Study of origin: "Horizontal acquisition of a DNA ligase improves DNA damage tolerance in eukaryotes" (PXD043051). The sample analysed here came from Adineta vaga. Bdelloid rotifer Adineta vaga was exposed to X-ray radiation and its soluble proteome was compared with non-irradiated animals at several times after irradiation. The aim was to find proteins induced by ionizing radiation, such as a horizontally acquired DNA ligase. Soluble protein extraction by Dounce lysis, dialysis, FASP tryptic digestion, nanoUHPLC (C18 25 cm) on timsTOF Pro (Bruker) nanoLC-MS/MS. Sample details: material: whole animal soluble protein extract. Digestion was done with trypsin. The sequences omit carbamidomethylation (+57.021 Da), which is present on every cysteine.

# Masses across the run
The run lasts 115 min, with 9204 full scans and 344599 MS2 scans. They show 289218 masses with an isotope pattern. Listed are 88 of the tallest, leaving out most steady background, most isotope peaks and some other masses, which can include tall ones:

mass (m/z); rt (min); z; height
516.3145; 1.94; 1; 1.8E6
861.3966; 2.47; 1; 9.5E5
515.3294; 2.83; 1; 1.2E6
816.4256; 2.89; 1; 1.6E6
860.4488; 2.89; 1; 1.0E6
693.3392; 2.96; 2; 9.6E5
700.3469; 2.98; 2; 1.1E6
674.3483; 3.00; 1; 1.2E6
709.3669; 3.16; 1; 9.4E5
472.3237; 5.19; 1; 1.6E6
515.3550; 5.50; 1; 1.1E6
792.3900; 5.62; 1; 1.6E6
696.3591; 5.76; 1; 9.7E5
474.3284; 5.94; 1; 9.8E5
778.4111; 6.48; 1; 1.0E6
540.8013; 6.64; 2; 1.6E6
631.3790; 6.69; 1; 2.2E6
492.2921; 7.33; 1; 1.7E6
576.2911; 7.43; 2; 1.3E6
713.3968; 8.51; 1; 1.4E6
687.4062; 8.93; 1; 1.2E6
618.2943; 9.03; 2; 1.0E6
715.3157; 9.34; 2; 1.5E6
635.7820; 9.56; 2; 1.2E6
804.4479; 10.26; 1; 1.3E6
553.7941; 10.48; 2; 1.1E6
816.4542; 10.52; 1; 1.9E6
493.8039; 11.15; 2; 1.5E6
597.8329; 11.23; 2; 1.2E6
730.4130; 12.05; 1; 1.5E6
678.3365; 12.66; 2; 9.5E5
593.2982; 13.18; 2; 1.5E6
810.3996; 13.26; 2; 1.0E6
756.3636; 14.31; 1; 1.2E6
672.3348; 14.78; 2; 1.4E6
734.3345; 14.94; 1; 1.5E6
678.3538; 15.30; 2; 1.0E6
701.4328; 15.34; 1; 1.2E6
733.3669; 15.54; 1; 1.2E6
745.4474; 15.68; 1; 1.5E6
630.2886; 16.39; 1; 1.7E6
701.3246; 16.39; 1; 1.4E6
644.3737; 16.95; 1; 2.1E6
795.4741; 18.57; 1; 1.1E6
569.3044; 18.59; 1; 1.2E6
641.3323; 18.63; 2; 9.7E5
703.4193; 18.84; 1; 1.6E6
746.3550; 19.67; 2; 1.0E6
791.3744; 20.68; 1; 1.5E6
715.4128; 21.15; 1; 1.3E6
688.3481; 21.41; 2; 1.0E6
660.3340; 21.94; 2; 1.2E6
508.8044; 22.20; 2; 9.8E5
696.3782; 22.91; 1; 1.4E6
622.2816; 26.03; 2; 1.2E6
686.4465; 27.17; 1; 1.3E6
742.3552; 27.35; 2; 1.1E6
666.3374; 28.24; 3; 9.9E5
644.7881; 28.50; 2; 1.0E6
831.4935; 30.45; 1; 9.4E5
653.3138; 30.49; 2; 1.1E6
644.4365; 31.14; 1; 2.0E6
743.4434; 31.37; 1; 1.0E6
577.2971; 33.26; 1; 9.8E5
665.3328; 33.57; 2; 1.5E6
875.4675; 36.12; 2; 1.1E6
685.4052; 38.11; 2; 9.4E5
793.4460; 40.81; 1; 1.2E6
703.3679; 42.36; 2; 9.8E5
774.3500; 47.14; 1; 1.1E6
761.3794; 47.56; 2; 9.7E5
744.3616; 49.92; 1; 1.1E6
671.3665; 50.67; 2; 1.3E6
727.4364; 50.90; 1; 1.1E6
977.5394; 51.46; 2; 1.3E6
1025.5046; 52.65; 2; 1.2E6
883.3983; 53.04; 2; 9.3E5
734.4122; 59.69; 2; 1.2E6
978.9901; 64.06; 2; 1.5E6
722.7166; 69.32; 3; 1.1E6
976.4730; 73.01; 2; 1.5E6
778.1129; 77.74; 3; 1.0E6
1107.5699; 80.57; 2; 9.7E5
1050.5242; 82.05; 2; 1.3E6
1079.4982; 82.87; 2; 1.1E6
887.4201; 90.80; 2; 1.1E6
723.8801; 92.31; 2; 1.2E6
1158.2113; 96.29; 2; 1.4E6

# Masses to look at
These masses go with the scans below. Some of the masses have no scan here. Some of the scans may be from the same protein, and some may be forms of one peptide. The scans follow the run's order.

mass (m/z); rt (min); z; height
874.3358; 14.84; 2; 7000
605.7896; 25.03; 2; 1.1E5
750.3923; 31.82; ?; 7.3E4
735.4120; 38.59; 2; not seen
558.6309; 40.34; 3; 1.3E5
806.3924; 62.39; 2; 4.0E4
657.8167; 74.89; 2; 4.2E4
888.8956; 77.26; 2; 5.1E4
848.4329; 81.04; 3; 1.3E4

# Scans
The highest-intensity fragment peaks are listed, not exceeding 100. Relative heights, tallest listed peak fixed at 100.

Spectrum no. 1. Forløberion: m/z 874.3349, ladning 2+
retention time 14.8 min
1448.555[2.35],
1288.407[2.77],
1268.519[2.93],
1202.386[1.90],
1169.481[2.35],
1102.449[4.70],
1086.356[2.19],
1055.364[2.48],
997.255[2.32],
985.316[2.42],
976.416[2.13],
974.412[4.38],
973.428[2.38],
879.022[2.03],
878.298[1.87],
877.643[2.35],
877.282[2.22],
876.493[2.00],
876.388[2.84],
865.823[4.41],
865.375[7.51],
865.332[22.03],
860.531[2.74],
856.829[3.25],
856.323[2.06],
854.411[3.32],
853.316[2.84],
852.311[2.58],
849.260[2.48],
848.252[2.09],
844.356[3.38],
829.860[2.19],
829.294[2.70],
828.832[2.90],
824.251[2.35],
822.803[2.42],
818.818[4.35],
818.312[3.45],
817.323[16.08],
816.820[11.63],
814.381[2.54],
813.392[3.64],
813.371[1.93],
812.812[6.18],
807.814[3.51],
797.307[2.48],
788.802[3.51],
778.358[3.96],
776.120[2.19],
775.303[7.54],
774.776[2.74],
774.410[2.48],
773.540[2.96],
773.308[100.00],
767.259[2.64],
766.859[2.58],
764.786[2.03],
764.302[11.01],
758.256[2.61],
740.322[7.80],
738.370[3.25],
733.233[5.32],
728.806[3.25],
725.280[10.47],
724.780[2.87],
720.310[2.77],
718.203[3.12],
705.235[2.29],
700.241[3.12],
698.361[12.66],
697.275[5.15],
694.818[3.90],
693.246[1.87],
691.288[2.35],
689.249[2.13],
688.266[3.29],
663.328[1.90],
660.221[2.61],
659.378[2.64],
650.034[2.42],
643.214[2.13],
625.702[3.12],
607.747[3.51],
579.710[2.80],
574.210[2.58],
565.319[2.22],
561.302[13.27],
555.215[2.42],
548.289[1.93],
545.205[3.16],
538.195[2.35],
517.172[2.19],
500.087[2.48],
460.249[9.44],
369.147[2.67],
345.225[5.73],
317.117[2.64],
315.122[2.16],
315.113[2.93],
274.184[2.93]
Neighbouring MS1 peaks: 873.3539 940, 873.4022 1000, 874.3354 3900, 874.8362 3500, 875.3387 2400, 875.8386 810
Fragment assignments: y13++ = 773.308; p-H2O++ = 865.332; y14++ iso1 = 817.323; y5 = 561.302; y6 = 698.361; y14++ = 816.820; y13-H2O++ = 764.302; y4 = 460.249; y3 = 345.225; int. PGCEEC = 733.233; y9 = 1102.449; p-NH3++ = 865.823; y7 = 813.392; y10-NH3++ = 607.747; y14-H2O++ = 807.814; y2 = 274.184; int. PGC = 315.113; y12++ = 724.780; b11 = 1288.407; y8 = 973.428; y12 = 1448.555; b5 = 517.172; y13-NH3++ = 764.786
Assignment: DSPGCEECDHTDAVR
Confidence: high, 99%
Protein: TIR domain-containing protein (XAT740_LOCUS14884, A0A814J7G5, Adineta ricciae)

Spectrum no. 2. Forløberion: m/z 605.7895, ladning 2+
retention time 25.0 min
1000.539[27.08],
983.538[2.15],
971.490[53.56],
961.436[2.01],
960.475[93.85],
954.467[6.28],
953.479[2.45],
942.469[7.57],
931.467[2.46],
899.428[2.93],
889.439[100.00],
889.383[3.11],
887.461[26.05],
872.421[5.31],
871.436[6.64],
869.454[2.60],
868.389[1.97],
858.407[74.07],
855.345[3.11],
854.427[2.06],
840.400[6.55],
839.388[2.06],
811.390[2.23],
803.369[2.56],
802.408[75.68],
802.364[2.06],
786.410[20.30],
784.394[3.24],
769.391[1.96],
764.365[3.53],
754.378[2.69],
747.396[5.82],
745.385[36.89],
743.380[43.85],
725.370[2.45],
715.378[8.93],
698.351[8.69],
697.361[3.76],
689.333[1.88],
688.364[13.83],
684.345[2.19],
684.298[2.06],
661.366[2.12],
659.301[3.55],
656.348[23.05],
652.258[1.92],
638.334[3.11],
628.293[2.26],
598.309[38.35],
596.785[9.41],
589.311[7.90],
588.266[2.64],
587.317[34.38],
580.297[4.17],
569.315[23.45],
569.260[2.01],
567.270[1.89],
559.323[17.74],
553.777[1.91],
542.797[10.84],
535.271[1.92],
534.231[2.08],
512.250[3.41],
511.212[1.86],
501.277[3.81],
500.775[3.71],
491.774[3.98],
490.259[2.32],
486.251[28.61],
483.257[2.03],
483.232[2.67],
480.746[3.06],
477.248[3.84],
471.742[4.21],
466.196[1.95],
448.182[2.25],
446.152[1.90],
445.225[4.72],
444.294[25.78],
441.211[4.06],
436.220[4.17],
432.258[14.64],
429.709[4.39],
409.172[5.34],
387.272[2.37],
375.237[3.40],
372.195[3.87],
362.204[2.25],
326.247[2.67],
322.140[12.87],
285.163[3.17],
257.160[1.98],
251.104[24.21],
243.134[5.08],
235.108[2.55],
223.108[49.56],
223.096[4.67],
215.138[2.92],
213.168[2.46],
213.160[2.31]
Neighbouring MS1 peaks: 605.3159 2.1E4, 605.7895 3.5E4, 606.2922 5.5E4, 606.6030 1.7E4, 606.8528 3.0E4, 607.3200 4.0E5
Fragment assignments: y9 = 889.439; y10 = 960.475; y8 = 802.408; a2 = 223.108; y7 = 745.385; y4 = 444.294; b2 = 251.104; y5 = 559.323; y6 = 688.364; b3 = 322.140; p-H2O++ = 596.785; y10-H2O = 942.469; y9-H2O = 871.436; b4 = 409.172; y9++ = 445.225; y9-H2O++ = 436.220; y8-H2O = 784.394; y10++ = 480.746; int. YA = 235.108; y3 = 387.272; int. LV = 213.160; b5-H2O = 448.182; y2-NH3 = 257.160; b5 = 466.196; b7 = 652.258
Assignment: SYASGGEDGLVR
Confidence: high, 99%
Protein: Eukaryotic translation initiation factor 3 subunit I (IZO911_LOCUS13216, A0A818WZW5, Adineta steineri)

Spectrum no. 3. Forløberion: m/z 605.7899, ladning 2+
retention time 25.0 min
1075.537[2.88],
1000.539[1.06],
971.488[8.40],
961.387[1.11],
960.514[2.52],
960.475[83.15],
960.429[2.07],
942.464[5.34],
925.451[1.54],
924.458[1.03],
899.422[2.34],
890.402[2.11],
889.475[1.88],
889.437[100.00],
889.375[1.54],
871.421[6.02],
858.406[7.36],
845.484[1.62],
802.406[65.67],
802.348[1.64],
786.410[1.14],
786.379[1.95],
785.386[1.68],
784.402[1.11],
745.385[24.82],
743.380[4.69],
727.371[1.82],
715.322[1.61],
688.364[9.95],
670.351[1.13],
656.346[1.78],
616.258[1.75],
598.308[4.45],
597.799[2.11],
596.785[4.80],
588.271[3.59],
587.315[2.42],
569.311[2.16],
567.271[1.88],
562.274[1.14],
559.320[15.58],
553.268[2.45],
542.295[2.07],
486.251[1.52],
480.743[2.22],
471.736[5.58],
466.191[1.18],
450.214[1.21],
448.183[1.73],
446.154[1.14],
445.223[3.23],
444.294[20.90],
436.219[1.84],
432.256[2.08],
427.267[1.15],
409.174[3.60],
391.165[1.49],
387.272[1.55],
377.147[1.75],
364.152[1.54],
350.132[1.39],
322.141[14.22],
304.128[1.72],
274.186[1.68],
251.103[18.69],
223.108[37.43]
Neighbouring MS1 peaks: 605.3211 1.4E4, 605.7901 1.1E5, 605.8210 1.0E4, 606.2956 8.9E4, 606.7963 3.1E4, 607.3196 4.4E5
Same precursor as scan 2 and at about the same time. The peaks in common include scan 2's y5, y6, y7, y8, y9, y9++, y10 and y10++.
Fragment assignments: y9 = 889.437; y10 = 960.475; y8 = 802.406; a2 = 223.108; y7 = 745.385; y4 = 444.294; b2 = 251.103; y5 = 559.320; b3 = 322.141; y6 = 688.364; y9-H2O = 871.421; y10-H2O++ = 471.736; y10-H2O = 942.464; p-H2O++ = 596.785; b4 = 409.174; y9++ = 445.223; y11-H2O++ = 553.268; y10++ = 480.743; y5-NH3 = 542.295; y9-H2O++ = 436.219; y7-H2O = 727.371; b5-H2O = 448.183; b3-H2O = 304.128; y2 = 274.186; y8-NH3 = 785.386; y3 = 387.272; b4-H2O = 391.165; b5 = 466.191; y4-NH3 = 427.267; y11++ = 562.274; y6-H2O = 670.351; y8-H2O = 784.402
Assignment: SYASGGEDGLVR
Confidence: high, 99%
Protein: Eukaryotic translation initiation factor 3 subunit I (IZO911_LOCUS13216, A0A818WZW5, Adineta steineri)

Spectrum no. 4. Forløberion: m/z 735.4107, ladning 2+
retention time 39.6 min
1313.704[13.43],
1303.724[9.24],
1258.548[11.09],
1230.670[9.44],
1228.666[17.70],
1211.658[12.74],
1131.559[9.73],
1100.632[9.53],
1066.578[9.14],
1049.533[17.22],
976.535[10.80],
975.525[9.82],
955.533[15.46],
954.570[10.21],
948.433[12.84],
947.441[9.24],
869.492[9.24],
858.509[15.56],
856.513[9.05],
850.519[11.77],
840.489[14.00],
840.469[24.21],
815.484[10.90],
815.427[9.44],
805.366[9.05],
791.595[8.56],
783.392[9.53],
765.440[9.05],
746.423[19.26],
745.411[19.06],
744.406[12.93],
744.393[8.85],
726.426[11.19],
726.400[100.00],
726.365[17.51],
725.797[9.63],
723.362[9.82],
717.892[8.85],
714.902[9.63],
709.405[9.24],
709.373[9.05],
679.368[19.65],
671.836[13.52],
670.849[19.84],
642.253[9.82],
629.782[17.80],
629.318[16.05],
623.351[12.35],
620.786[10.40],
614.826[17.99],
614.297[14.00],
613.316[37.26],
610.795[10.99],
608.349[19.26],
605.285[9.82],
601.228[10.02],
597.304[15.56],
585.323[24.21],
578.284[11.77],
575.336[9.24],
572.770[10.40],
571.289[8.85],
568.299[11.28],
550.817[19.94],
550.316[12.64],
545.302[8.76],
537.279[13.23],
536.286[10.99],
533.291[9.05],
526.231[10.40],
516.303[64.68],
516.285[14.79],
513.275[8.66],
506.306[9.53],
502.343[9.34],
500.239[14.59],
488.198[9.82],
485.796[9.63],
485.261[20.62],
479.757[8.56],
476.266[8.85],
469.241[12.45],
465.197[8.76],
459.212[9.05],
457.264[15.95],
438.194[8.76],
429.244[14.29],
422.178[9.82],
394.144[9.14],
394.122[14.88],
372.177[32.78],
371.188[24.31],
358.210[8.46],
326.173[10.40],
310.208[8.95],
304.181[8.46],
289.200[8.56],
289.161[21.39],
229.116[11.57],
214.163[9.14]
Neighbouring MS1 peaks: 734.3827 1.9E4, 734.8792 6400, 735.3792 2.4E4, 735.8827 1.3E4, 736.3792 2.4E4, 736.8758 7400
Fragment assignments: no assignments
Assignment: unidentified

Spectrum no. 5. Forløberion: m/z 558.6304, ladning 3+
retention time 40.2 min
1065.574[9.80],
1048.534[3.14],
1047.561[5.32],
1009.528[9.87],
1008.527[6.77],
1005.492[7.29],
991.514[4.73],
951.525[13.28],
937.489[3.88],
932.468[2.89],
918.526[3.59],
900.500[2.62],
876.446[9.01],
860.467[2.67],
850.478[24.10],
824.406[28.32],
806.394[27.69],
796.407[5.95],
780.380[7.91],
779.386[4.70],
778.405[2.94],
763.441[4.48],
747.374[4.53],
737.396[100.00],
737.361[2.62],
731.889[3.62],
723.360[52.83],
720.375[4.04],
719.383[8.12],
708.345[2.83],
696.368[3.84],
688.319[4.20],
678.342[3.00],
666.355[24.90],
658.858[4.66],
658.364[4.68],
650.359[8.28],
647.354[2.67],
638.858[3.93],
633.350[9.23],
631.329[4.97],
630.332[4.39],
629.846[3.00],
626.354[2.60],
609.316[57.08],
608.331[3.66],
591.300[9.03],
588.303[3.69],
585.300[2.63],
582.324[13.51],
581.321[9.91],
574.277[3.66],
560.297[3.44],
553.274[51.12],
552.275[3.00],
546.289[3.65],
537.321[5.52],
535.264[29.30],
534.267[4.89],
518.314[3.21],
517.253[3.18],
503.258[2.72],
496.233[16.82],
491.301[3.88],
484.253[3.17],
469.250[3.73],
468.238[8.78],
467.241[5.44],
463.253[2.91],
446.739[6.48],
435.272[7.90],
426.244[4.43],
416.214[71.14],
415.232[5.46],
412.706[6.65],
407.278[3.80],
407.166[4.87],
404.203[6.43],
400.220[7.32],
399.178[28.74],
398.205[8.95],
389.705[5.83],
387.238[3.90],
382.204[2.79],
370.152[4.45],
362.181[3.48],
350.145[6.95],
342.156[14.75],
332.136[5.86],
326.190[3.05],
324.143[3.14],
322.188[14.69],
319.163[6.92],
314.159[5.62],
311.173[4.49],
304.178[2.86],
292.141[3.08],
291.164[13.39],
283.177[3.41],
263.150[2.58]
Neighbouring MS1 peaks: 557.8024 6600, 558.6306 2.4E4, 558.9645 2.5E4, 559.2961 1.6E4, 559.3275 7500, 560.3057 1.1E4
Fragment assignments: y7 = 737.396; y4 = 416.214; b6 = 609.316; b7 = 723.360; y5 = 553.274; y5-H2O = 535.264; b4 = 399.178; b8 = 824.406; b8-H2O = 806.394; y6 = 666.355; y8 = 850.478; b5 = 496.233; b3 = 342.156; int. AIH = 322.188; y9 = 951.525; y11-NH3++ = 581.321; y10 = 1065.574; b6-H2O = 591.300; y4-H2O = 398.205; a5 = 468.238; y7-H2O = 719.383; int. IAIH = 435.272; int. NTIA = 400.220; int. HPD = 350.145; y3 = 319.163; b10 = 1008.527; b8++ = 412.706; a8 = 796.407; a3 = 314.159; int. FGPI = 415.232; y10-H2O = 1047.561; int. HPDG = 407.166; y7-NH3 = 720.375; b9 = 937.489; b9++ = 469.250; y14-NH3++ = 731.889; b7++ = 362.181; b3-H2O = 324.143; y10-NH3 = 1048.534; b12++ = 629.846
Assignment: GHFGPINTIAIHPDGK
Confidence: high, 98%
Protein: Eukaryotic translation initiation factor 3 subunit I (IZO911_LOCUS13216, A0A818WZW5, Adineta steineri)

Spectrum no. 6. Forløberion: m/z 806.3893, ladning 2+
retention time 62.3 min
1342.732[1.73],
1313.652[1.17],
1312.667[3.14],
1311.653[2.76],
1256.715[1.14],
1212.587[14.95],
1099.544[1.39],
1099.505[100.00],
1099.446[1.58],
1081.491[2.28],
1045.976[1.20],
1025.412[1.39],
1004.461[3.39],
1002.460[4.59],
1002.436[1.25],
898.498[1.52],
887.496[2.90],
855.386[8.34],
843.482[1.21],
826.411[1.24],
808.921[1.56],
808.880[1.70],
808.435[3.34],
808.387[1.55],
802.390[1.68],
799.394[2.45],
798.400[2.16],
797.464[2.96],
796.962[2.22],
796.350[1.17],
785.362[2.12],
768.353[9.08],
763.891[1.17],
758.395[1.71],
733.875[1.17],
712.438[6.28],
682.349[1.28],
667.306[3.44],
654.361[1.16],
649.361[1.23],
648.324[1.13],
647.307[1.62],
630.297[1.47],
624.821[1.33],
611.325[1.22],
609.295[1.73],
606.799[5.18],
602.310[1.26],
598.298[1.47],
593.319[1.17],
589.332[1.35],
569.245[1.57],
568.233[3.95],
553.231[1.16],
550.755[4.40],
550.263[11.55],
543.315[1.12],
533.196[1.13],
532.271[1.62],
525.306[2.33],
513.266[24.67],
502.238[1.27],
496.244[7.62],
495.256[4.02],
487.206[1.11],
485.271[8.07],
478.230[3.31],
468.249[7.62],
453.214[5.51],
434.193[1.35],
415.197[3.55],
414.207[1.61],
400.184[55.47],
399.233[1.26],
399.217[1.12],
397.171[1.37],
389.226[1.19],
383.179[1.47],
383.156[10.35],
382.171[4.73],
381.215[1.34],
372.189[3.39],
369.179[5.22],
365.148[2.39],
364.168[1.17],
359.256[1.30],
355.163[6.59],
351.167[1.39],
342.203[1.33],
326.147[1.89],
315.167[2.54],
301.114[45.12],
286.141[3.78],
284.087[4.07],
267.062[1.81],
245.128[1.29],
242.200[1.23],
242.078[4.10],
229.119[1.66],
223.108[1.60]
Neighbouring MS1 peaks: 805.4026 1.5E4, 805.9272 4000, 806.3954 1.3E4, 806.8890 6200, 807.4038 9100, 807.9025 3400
Fragment assignments: y9 = 1099.505; b4 = 400.184; b3 = 301.114; b5 = 513.266; y10 = 1212.587; y9++ = 550.263; b4-NH3 = 383.156; y6 = 768.353; y7 = 855.386; a5 = 485.271; b5-NH3 = 496.244; y3 = 453.214; y10++ = 606.799; b4-H2O = 382.171; y8 = 1002.460; b3-NH3 = 284.087; b5-H2O = 495.256; y4 = 568.233; int. GEV = 286.141; y5 = 667.306; a4 = 372.189; y11 iso1 = 1312.667; y11 = 1311.653; y9-H2O = 1081.491; int. EV = 229.119; int. PFSTVD = 647.307; int. EVI = 342.203; int. PF = 245.128; b8-H2O = 826.411
Assignment: NGEVIPFSTVDYDR
Confidence: medium, 75%

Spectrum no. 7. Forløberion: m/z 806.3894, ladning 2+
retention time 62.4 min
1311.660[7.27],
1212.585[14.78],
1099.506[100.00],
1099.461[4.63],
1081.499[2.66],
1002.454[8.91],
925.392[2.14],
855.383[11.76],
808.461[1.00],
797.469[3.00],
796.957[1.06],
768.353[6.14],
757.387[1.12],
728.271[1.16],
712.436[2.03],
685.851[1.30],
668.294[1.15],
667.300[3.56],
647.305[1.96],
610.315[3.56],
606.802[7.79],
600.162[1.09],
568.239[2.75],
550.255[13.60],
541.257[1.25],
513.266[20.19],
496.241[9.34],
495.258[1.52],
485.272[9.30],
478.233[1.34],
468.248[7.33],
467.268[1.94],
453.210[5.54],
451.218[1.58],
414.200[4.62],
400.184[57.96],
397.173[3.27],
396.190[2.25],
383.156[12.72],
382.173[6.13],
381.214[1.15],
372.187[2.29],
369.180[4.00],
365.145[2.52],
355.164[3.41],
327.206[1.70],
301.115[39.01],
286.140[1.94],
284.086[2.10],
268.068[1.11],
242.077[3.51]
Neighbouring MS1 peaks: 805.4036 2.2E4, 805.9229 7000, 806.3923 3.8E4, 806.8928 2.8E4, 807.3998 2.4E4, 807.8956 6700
Fragment assignments: y9 = 1099.506; b4 = 400.184; b3 = 301.115; b5 = 513.266; y10 = 1212.585; y9++ = 550.255; b4-NH3 = 383.156; y7 = 855.383; b5-NH3 = 496.241; a5 = 485.272; y8 = 1002.454; y10++ = 606.802; y11 = 1311.660; y6 = 768.353; b4-H2O = 382.173; y3 = 453.210; b6 = 610.315; y5 = 667.300; y4 = 568.239; y9-H2O = 1081.499; a4 = 372.187; b3-NH3 = 284.086; int. PFSTVD = 647.305; int. GEV = 286.140; b5-H2O = 495.258; y9-H2O++ = 541.257; b7 = 757.387
Assignment: NGEVIPFSTVDYDR
Confidence: medium, 75%

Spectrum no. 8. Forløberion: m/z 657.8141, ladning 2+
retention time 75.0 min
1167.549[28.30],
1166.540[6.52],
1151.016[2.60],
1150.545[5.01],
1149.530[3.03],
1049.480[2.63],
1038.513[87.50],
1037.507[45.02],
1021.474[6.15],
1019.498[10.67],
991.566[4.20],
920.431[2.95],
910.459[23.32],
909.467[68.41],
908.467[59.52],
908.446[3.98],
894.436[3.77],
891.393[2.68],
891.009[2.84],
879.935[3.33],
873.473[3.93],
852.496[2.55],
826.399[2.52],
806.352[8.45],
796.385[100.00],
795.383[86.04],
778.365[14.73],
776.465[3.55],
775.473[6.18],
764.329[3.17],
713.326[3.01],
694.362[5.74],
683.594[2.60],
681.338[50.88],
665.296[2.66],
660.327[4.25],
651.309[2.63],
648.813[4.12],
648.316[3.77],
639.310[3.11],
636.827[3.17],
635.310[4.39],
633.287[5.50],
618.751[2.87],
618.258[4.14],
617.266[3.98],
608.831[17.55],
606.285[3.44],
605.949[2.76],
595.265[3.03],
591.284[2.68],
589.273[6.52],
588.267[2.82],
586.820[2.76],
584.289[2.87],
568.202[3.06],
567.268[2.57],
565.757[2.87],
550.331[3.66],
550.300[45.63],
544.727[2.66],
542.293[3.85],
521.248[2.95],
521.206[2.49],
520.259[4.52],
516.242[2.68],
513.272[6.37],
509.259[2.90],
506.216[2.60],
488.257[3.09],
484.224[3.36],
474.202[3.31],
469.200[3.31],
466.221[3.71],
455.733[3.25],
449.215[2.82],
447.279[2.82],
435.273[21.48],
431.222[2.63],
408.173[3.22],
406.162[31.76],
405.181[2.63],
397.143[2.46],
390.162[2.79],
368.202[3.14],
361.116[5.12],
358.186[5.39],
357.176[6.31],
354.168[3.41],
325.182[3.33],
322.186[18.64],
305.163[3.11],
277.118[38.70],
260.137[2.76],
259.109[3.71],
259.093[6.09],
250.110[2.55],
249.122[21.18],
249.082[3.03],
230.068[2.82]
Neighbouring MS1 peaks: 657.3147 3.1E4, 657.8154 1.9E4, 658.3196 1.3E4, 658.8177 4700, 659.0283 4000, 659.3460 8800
Fragment assignments: y6 iso1 = 796.385; y8 iso1 = 1038.513; y6 = 795.383; y7 iso1 = 909.467; y7 = 908.467; y5 = 681.338; y4 = 550.300; y8 = 1037.507; b2 = 277.118; b3 = 406.162; y9 iso1 = 1167.549; y3 = 435.273; a2 = 249.122; y2 = 322.186; y8-H2O = 1019.498; y9 = 1166.540; int. ELN = 357.176; int. EE = 259.093; b5 = 633.287; int. NMD = 361.116; b2-H2O = 259.109; int. LNMD = 474.202; b6 = 764.329; y2-NH3 = 305.163; y9-NH3 = 1149.530
Assignment: FEELNMDLFR picked at isotope +1
Confidence: fairly high, 90%
Protein: Uncharacterized protein (EDS130_LOCUS7550, A0A816DKD6, Adineta ricciae)

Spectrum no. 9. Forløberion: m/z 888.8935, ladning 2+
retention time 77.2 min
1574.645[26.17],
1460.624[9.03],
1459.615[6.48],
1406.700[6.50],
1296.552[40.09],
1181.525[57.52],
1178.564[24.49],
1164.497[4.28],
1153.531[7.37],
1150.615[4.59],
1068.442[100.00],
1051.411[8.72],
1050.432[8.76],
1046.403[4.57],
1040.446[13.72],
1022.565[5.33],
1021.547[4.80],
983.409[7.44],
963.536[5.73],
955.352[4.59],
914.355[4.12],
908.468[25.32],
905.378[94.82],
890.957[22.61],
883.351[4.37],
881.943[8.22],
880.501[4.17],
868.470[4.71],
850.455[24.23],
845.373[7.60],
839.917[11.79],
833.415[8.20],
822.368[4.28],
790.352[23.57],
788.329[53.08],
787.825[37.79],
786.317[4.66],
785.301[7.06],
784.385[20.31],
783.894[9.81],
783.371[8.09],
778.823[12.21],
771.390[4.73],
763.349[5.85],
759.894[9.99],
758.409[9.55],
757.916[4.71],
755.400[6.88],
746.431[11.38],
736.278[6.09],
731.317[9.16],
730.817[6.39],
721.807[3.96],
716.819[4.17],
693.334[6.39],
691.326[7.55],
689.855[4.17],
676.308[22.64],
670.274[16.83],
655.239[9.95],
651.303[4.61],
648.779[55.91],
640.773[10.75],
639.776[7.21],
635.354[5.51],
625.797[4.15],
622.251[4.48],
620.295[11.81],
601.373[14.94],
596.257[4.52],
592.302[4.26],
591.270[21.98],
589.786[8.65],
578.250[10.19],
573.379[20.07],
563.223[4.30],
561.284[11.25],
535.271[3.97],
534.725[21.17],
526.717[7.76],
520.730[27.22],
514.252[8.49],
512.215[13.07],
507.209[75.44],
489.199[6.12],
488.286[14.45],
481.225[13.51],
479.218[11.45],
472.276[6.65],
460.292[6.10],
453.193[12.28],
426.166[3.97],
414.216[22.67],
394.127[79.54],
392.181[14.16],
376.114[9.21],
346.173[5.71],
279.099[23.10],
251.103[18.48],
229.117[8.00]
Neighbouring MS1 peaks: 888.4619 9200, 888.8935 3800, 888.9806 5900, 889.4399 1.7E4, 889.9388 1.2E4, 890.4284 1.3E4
Fragment assignments: b8 = 1068.442; b7 = 905.378; int. DYD = 394.127; int. DYLD = 507.209; b9 = 1181.525; b10++ = 648.779; b12++ iso1 = 788.329; b10 = 1296.552; b12++ = 787.825; b12 = 1574.645; b6 = 790.352; int. DY = 279.099; b3 = 414.216; b5 = 676.308; b9++ = 591.270; b8++ = 534.725; int. DY-CO = 251.103; int. DYL = 392.181; a8 = 1040.446; y4 = 481.225; b7++ = 453.193; b12-H2O++ = 778.823; b4 = 561.284; y5-H2O = 578.250; b11 iso1 = 1460.624; b8-H2O = 1050.432; b8-NH3 = 1051.411; int. LD = 229.117; y6-H2O = 691.326; a9 = 1153.531; b10-H2O++ = 639.776; b11 = 1459.615; y5 = 596.257; int. HYFD = 563.223; b9-NH3 = 1164.497; int. YFD = 426.166
Assignment: IHYFDNDYLDYDIA
Confidence: high, 99%
Protein: Eukaryotic translation initiation factor 3 subunit I (IZO911_LOCUS13216, A0A818WZW5, Adineta steineri)

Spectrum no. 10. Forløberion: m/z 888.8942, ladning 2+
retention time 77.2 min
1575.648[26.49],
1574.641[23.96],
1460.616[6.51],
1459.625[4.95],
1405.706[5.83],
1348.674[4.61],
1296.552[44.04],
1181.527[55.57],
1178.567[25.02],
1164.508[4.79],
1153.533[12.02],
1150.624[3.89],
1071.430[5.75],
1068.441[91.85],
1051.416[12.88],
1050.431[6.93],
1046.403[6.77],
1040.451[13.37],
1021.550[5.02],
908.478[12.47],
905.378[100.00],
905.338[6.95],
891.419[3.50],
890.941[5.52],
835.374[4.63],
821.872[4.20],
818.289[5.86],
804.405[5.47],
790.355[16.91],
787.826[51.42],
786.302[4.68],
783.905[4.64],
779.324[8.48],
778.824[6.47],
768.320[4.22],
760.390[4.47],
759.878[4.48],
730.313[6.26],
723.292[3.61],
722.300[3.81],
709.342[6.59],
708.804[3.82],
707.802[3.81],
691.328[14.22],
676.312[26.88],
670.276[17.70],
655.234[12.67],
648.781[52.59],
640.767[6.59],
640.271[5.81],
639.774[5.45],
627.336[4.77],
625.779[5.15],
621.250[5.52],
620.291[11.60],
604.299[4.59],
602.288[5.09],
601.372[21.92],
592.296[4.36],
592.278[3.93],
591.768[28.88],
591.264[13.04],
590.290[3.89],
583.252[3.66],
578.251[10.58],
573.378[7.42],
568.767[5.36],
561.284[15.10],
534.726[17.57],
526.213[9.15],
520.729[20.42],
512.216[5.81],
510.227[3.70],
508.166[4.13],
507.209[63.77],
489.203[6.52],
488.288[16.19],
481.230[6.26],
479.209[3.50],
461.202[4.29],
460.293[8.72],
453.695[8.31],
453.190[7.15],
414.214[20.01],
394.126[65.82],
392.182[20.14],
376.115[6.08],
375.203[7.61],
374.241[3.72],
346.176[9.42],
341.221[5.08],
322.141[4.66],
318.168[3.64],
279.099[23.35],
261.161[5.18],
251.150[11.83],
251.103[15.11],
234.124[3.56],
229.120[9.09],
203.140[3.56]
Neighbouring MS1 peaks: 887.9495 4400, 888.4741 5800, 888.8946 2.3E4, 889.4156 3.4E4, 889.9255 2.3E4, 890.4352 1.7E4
The same precursor as scan 9 and at about the same time. Recurring here: that scan's b9, b9++, b10, b10++, b11, b12, b12++ and y4.
Fragment assignments: b7 = 905.378; b8 = 1068.441; int. DYD = 394.126; int. DYLD = 507.209; b9 = 1181.527; b10++ = 648.781; b12++ = 787.826; b10 = 1296.552; b5 = 676.312; b12 iso1 = 1575.648; b12 = 1574.641; int. DY = 279.099; int. DYL = 392.182; b3 = 414.214; b8++ = 534.726; b6 = 790.355; int. DY-CO = 251.103; b4 = 561.284; y6-H2O = 691.328; a8 = 1040.451; b9++ = 591.264; b8-NH3 = 1051.416; a9 = 1153.533; b2 = 251.150; y5-H2O = 578.251; b8-NH3++ = 526.213; int. LD = 229.120; b12-H2O++ iso1 = 779.324; b7++ = 453.190; b8-H2O = 1050.431; b10-NH3++ iso1 = 640.767; y6 = 709.342; b11 iso1 = 1460.616; b12-H2O++ = 778.824; y4 = 481.230; b11++ = 730.313; b10-NH3++ = 640.271; b10-H2O++ = 639.774; b11 = 1459.625; b9-NH3 = 1164.508; int. DNDY = 508.166; y3 = 318.168; y2 = 203.140
Assignment: IHYFDNDYLDYDIA
Confidence: high, 99%
Protein: Eukaryotic translation initiation factor 3 subunit I (IZO911_LOCUS13216, A0A818WZW5, Adineta steineri)

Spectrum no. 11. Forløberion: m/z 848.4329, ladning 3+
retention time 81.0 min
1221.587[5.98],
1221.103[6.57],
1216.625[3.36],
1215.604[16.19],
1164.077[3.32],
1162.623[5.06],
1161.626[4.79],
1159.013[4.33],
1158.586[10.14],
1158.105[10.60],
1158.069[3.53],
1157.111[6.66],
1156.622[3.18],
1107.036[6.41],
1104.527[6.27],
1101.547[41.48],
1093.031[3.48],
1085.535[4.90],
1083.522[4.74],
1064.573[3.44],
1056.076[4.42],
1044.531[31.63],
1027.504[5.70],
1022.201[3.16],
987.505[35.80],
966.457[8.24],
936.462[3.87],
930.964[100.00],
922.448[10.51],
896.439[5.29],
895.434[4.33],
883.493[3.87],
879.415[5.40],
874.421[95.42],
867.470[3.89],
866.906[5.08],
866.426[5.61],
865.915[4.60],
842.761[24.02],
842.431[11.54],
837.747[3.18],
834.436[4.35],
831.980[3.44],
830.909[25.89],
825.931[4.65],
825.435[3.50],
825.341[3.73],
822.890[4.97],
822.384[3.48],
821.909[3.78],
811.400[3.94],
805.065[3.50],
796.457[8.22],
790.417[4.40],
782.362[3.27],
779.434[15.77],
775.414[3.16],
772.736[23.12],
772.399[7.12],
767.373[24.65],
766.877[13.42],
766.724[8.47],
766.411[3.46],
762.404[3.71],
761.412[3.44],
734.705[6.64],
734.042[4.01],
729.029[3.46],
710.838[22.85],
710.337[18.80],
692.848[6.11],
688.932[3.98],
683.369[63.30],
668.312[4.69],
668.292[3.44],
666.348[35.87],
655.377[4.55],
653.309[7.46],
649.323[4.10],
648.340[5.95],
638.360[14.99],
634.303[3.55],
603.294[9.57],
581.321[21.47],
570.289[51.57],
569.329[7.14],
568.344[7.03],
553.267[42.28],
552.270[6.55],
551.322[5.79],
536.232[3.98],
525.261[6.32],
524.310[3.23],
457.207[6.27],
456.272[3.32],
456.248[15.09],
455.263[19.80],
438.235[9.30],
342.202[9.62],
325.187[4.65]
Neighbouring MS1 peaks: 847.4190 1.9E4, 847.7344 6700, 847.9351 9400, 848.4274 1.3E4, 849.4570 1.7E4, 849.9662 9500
Fragment assignments: y4 = 553.267; b18-NH3++ = 987.505; y6 = 767.373; p-NH3+++ = 842.761; y12++ iso1 = 710.838; b4 = 455.263; y12++ = 710.337; y21++ = 1215.604; y13++ = 766.877; p-H2O+++ = 842.431; y16-H2O++ = 922.448; y20++ = 1158.586; b4-NH3 = 438.235; y8 = 966.457; y11++ = 653.309; y9++ = 552.270; y14-NH3++ = 822.890; y15-H2O++ = 865.915; y7 = 895.434; y14-H2O++ = 822.384; y19-H2O++ = 1093.031; y5 = 668.292
Assignment: LNINNLLSELNTTHAQVDQYSR
Confidence: fairly high, 85%
Other candidates: LNINLNLSELNTTHAQVDQYSR [very low, 15%]
Protein: Uncharacterized protein (BJG266_LOCUS14907, A0A814NRM3, Adineta steineri)

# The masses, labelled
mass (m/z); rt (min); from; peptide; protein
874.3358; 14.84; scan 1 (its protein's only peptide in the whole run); DSPGCEECDHTDAVR; TIR domain-containing protein (A0A814J7G5) (rests on one peptide)
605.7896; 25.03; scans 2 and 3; SYASGGEDGLVR; Eukaryotic translation initiation factor 3 subunit I (A0A818WZW5)
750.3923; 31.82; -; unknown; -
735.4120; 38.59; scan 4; unknown; -
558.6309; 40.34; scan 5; GHFGPINTIAIHPDGK; Eukaryotic translation initiation factor 3 subunit I (A0A818WZW5)
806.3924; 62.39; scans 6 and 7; NGEVIPFSTVDYDR (uncertain); -
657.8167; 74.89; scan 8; FEELNMDLFR picked at isotope +1; Uncharacterized protein (A0A816DKD6)
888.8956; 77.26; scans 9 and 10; IHYFDNDYLDYDIA; Eukaryotic translation initiation factor 3 subunit I (A0A818WZW5)
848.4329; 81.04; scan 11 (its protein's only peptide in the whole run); LNINNLLSELNTTHAQVDQYSR; Uncharacterized protein (A0A814NRM3) (rests on one peptide)

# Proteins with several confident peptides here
- Scans 2, 3, 5, 9 and 10: 3 peptides of Eukaryotic translation initiation factor 3 subunit I (IZO911_LOCUS13216, A0A818WZW5, Adineta steineri). These scans cover residues 283-324 of its 325 residues.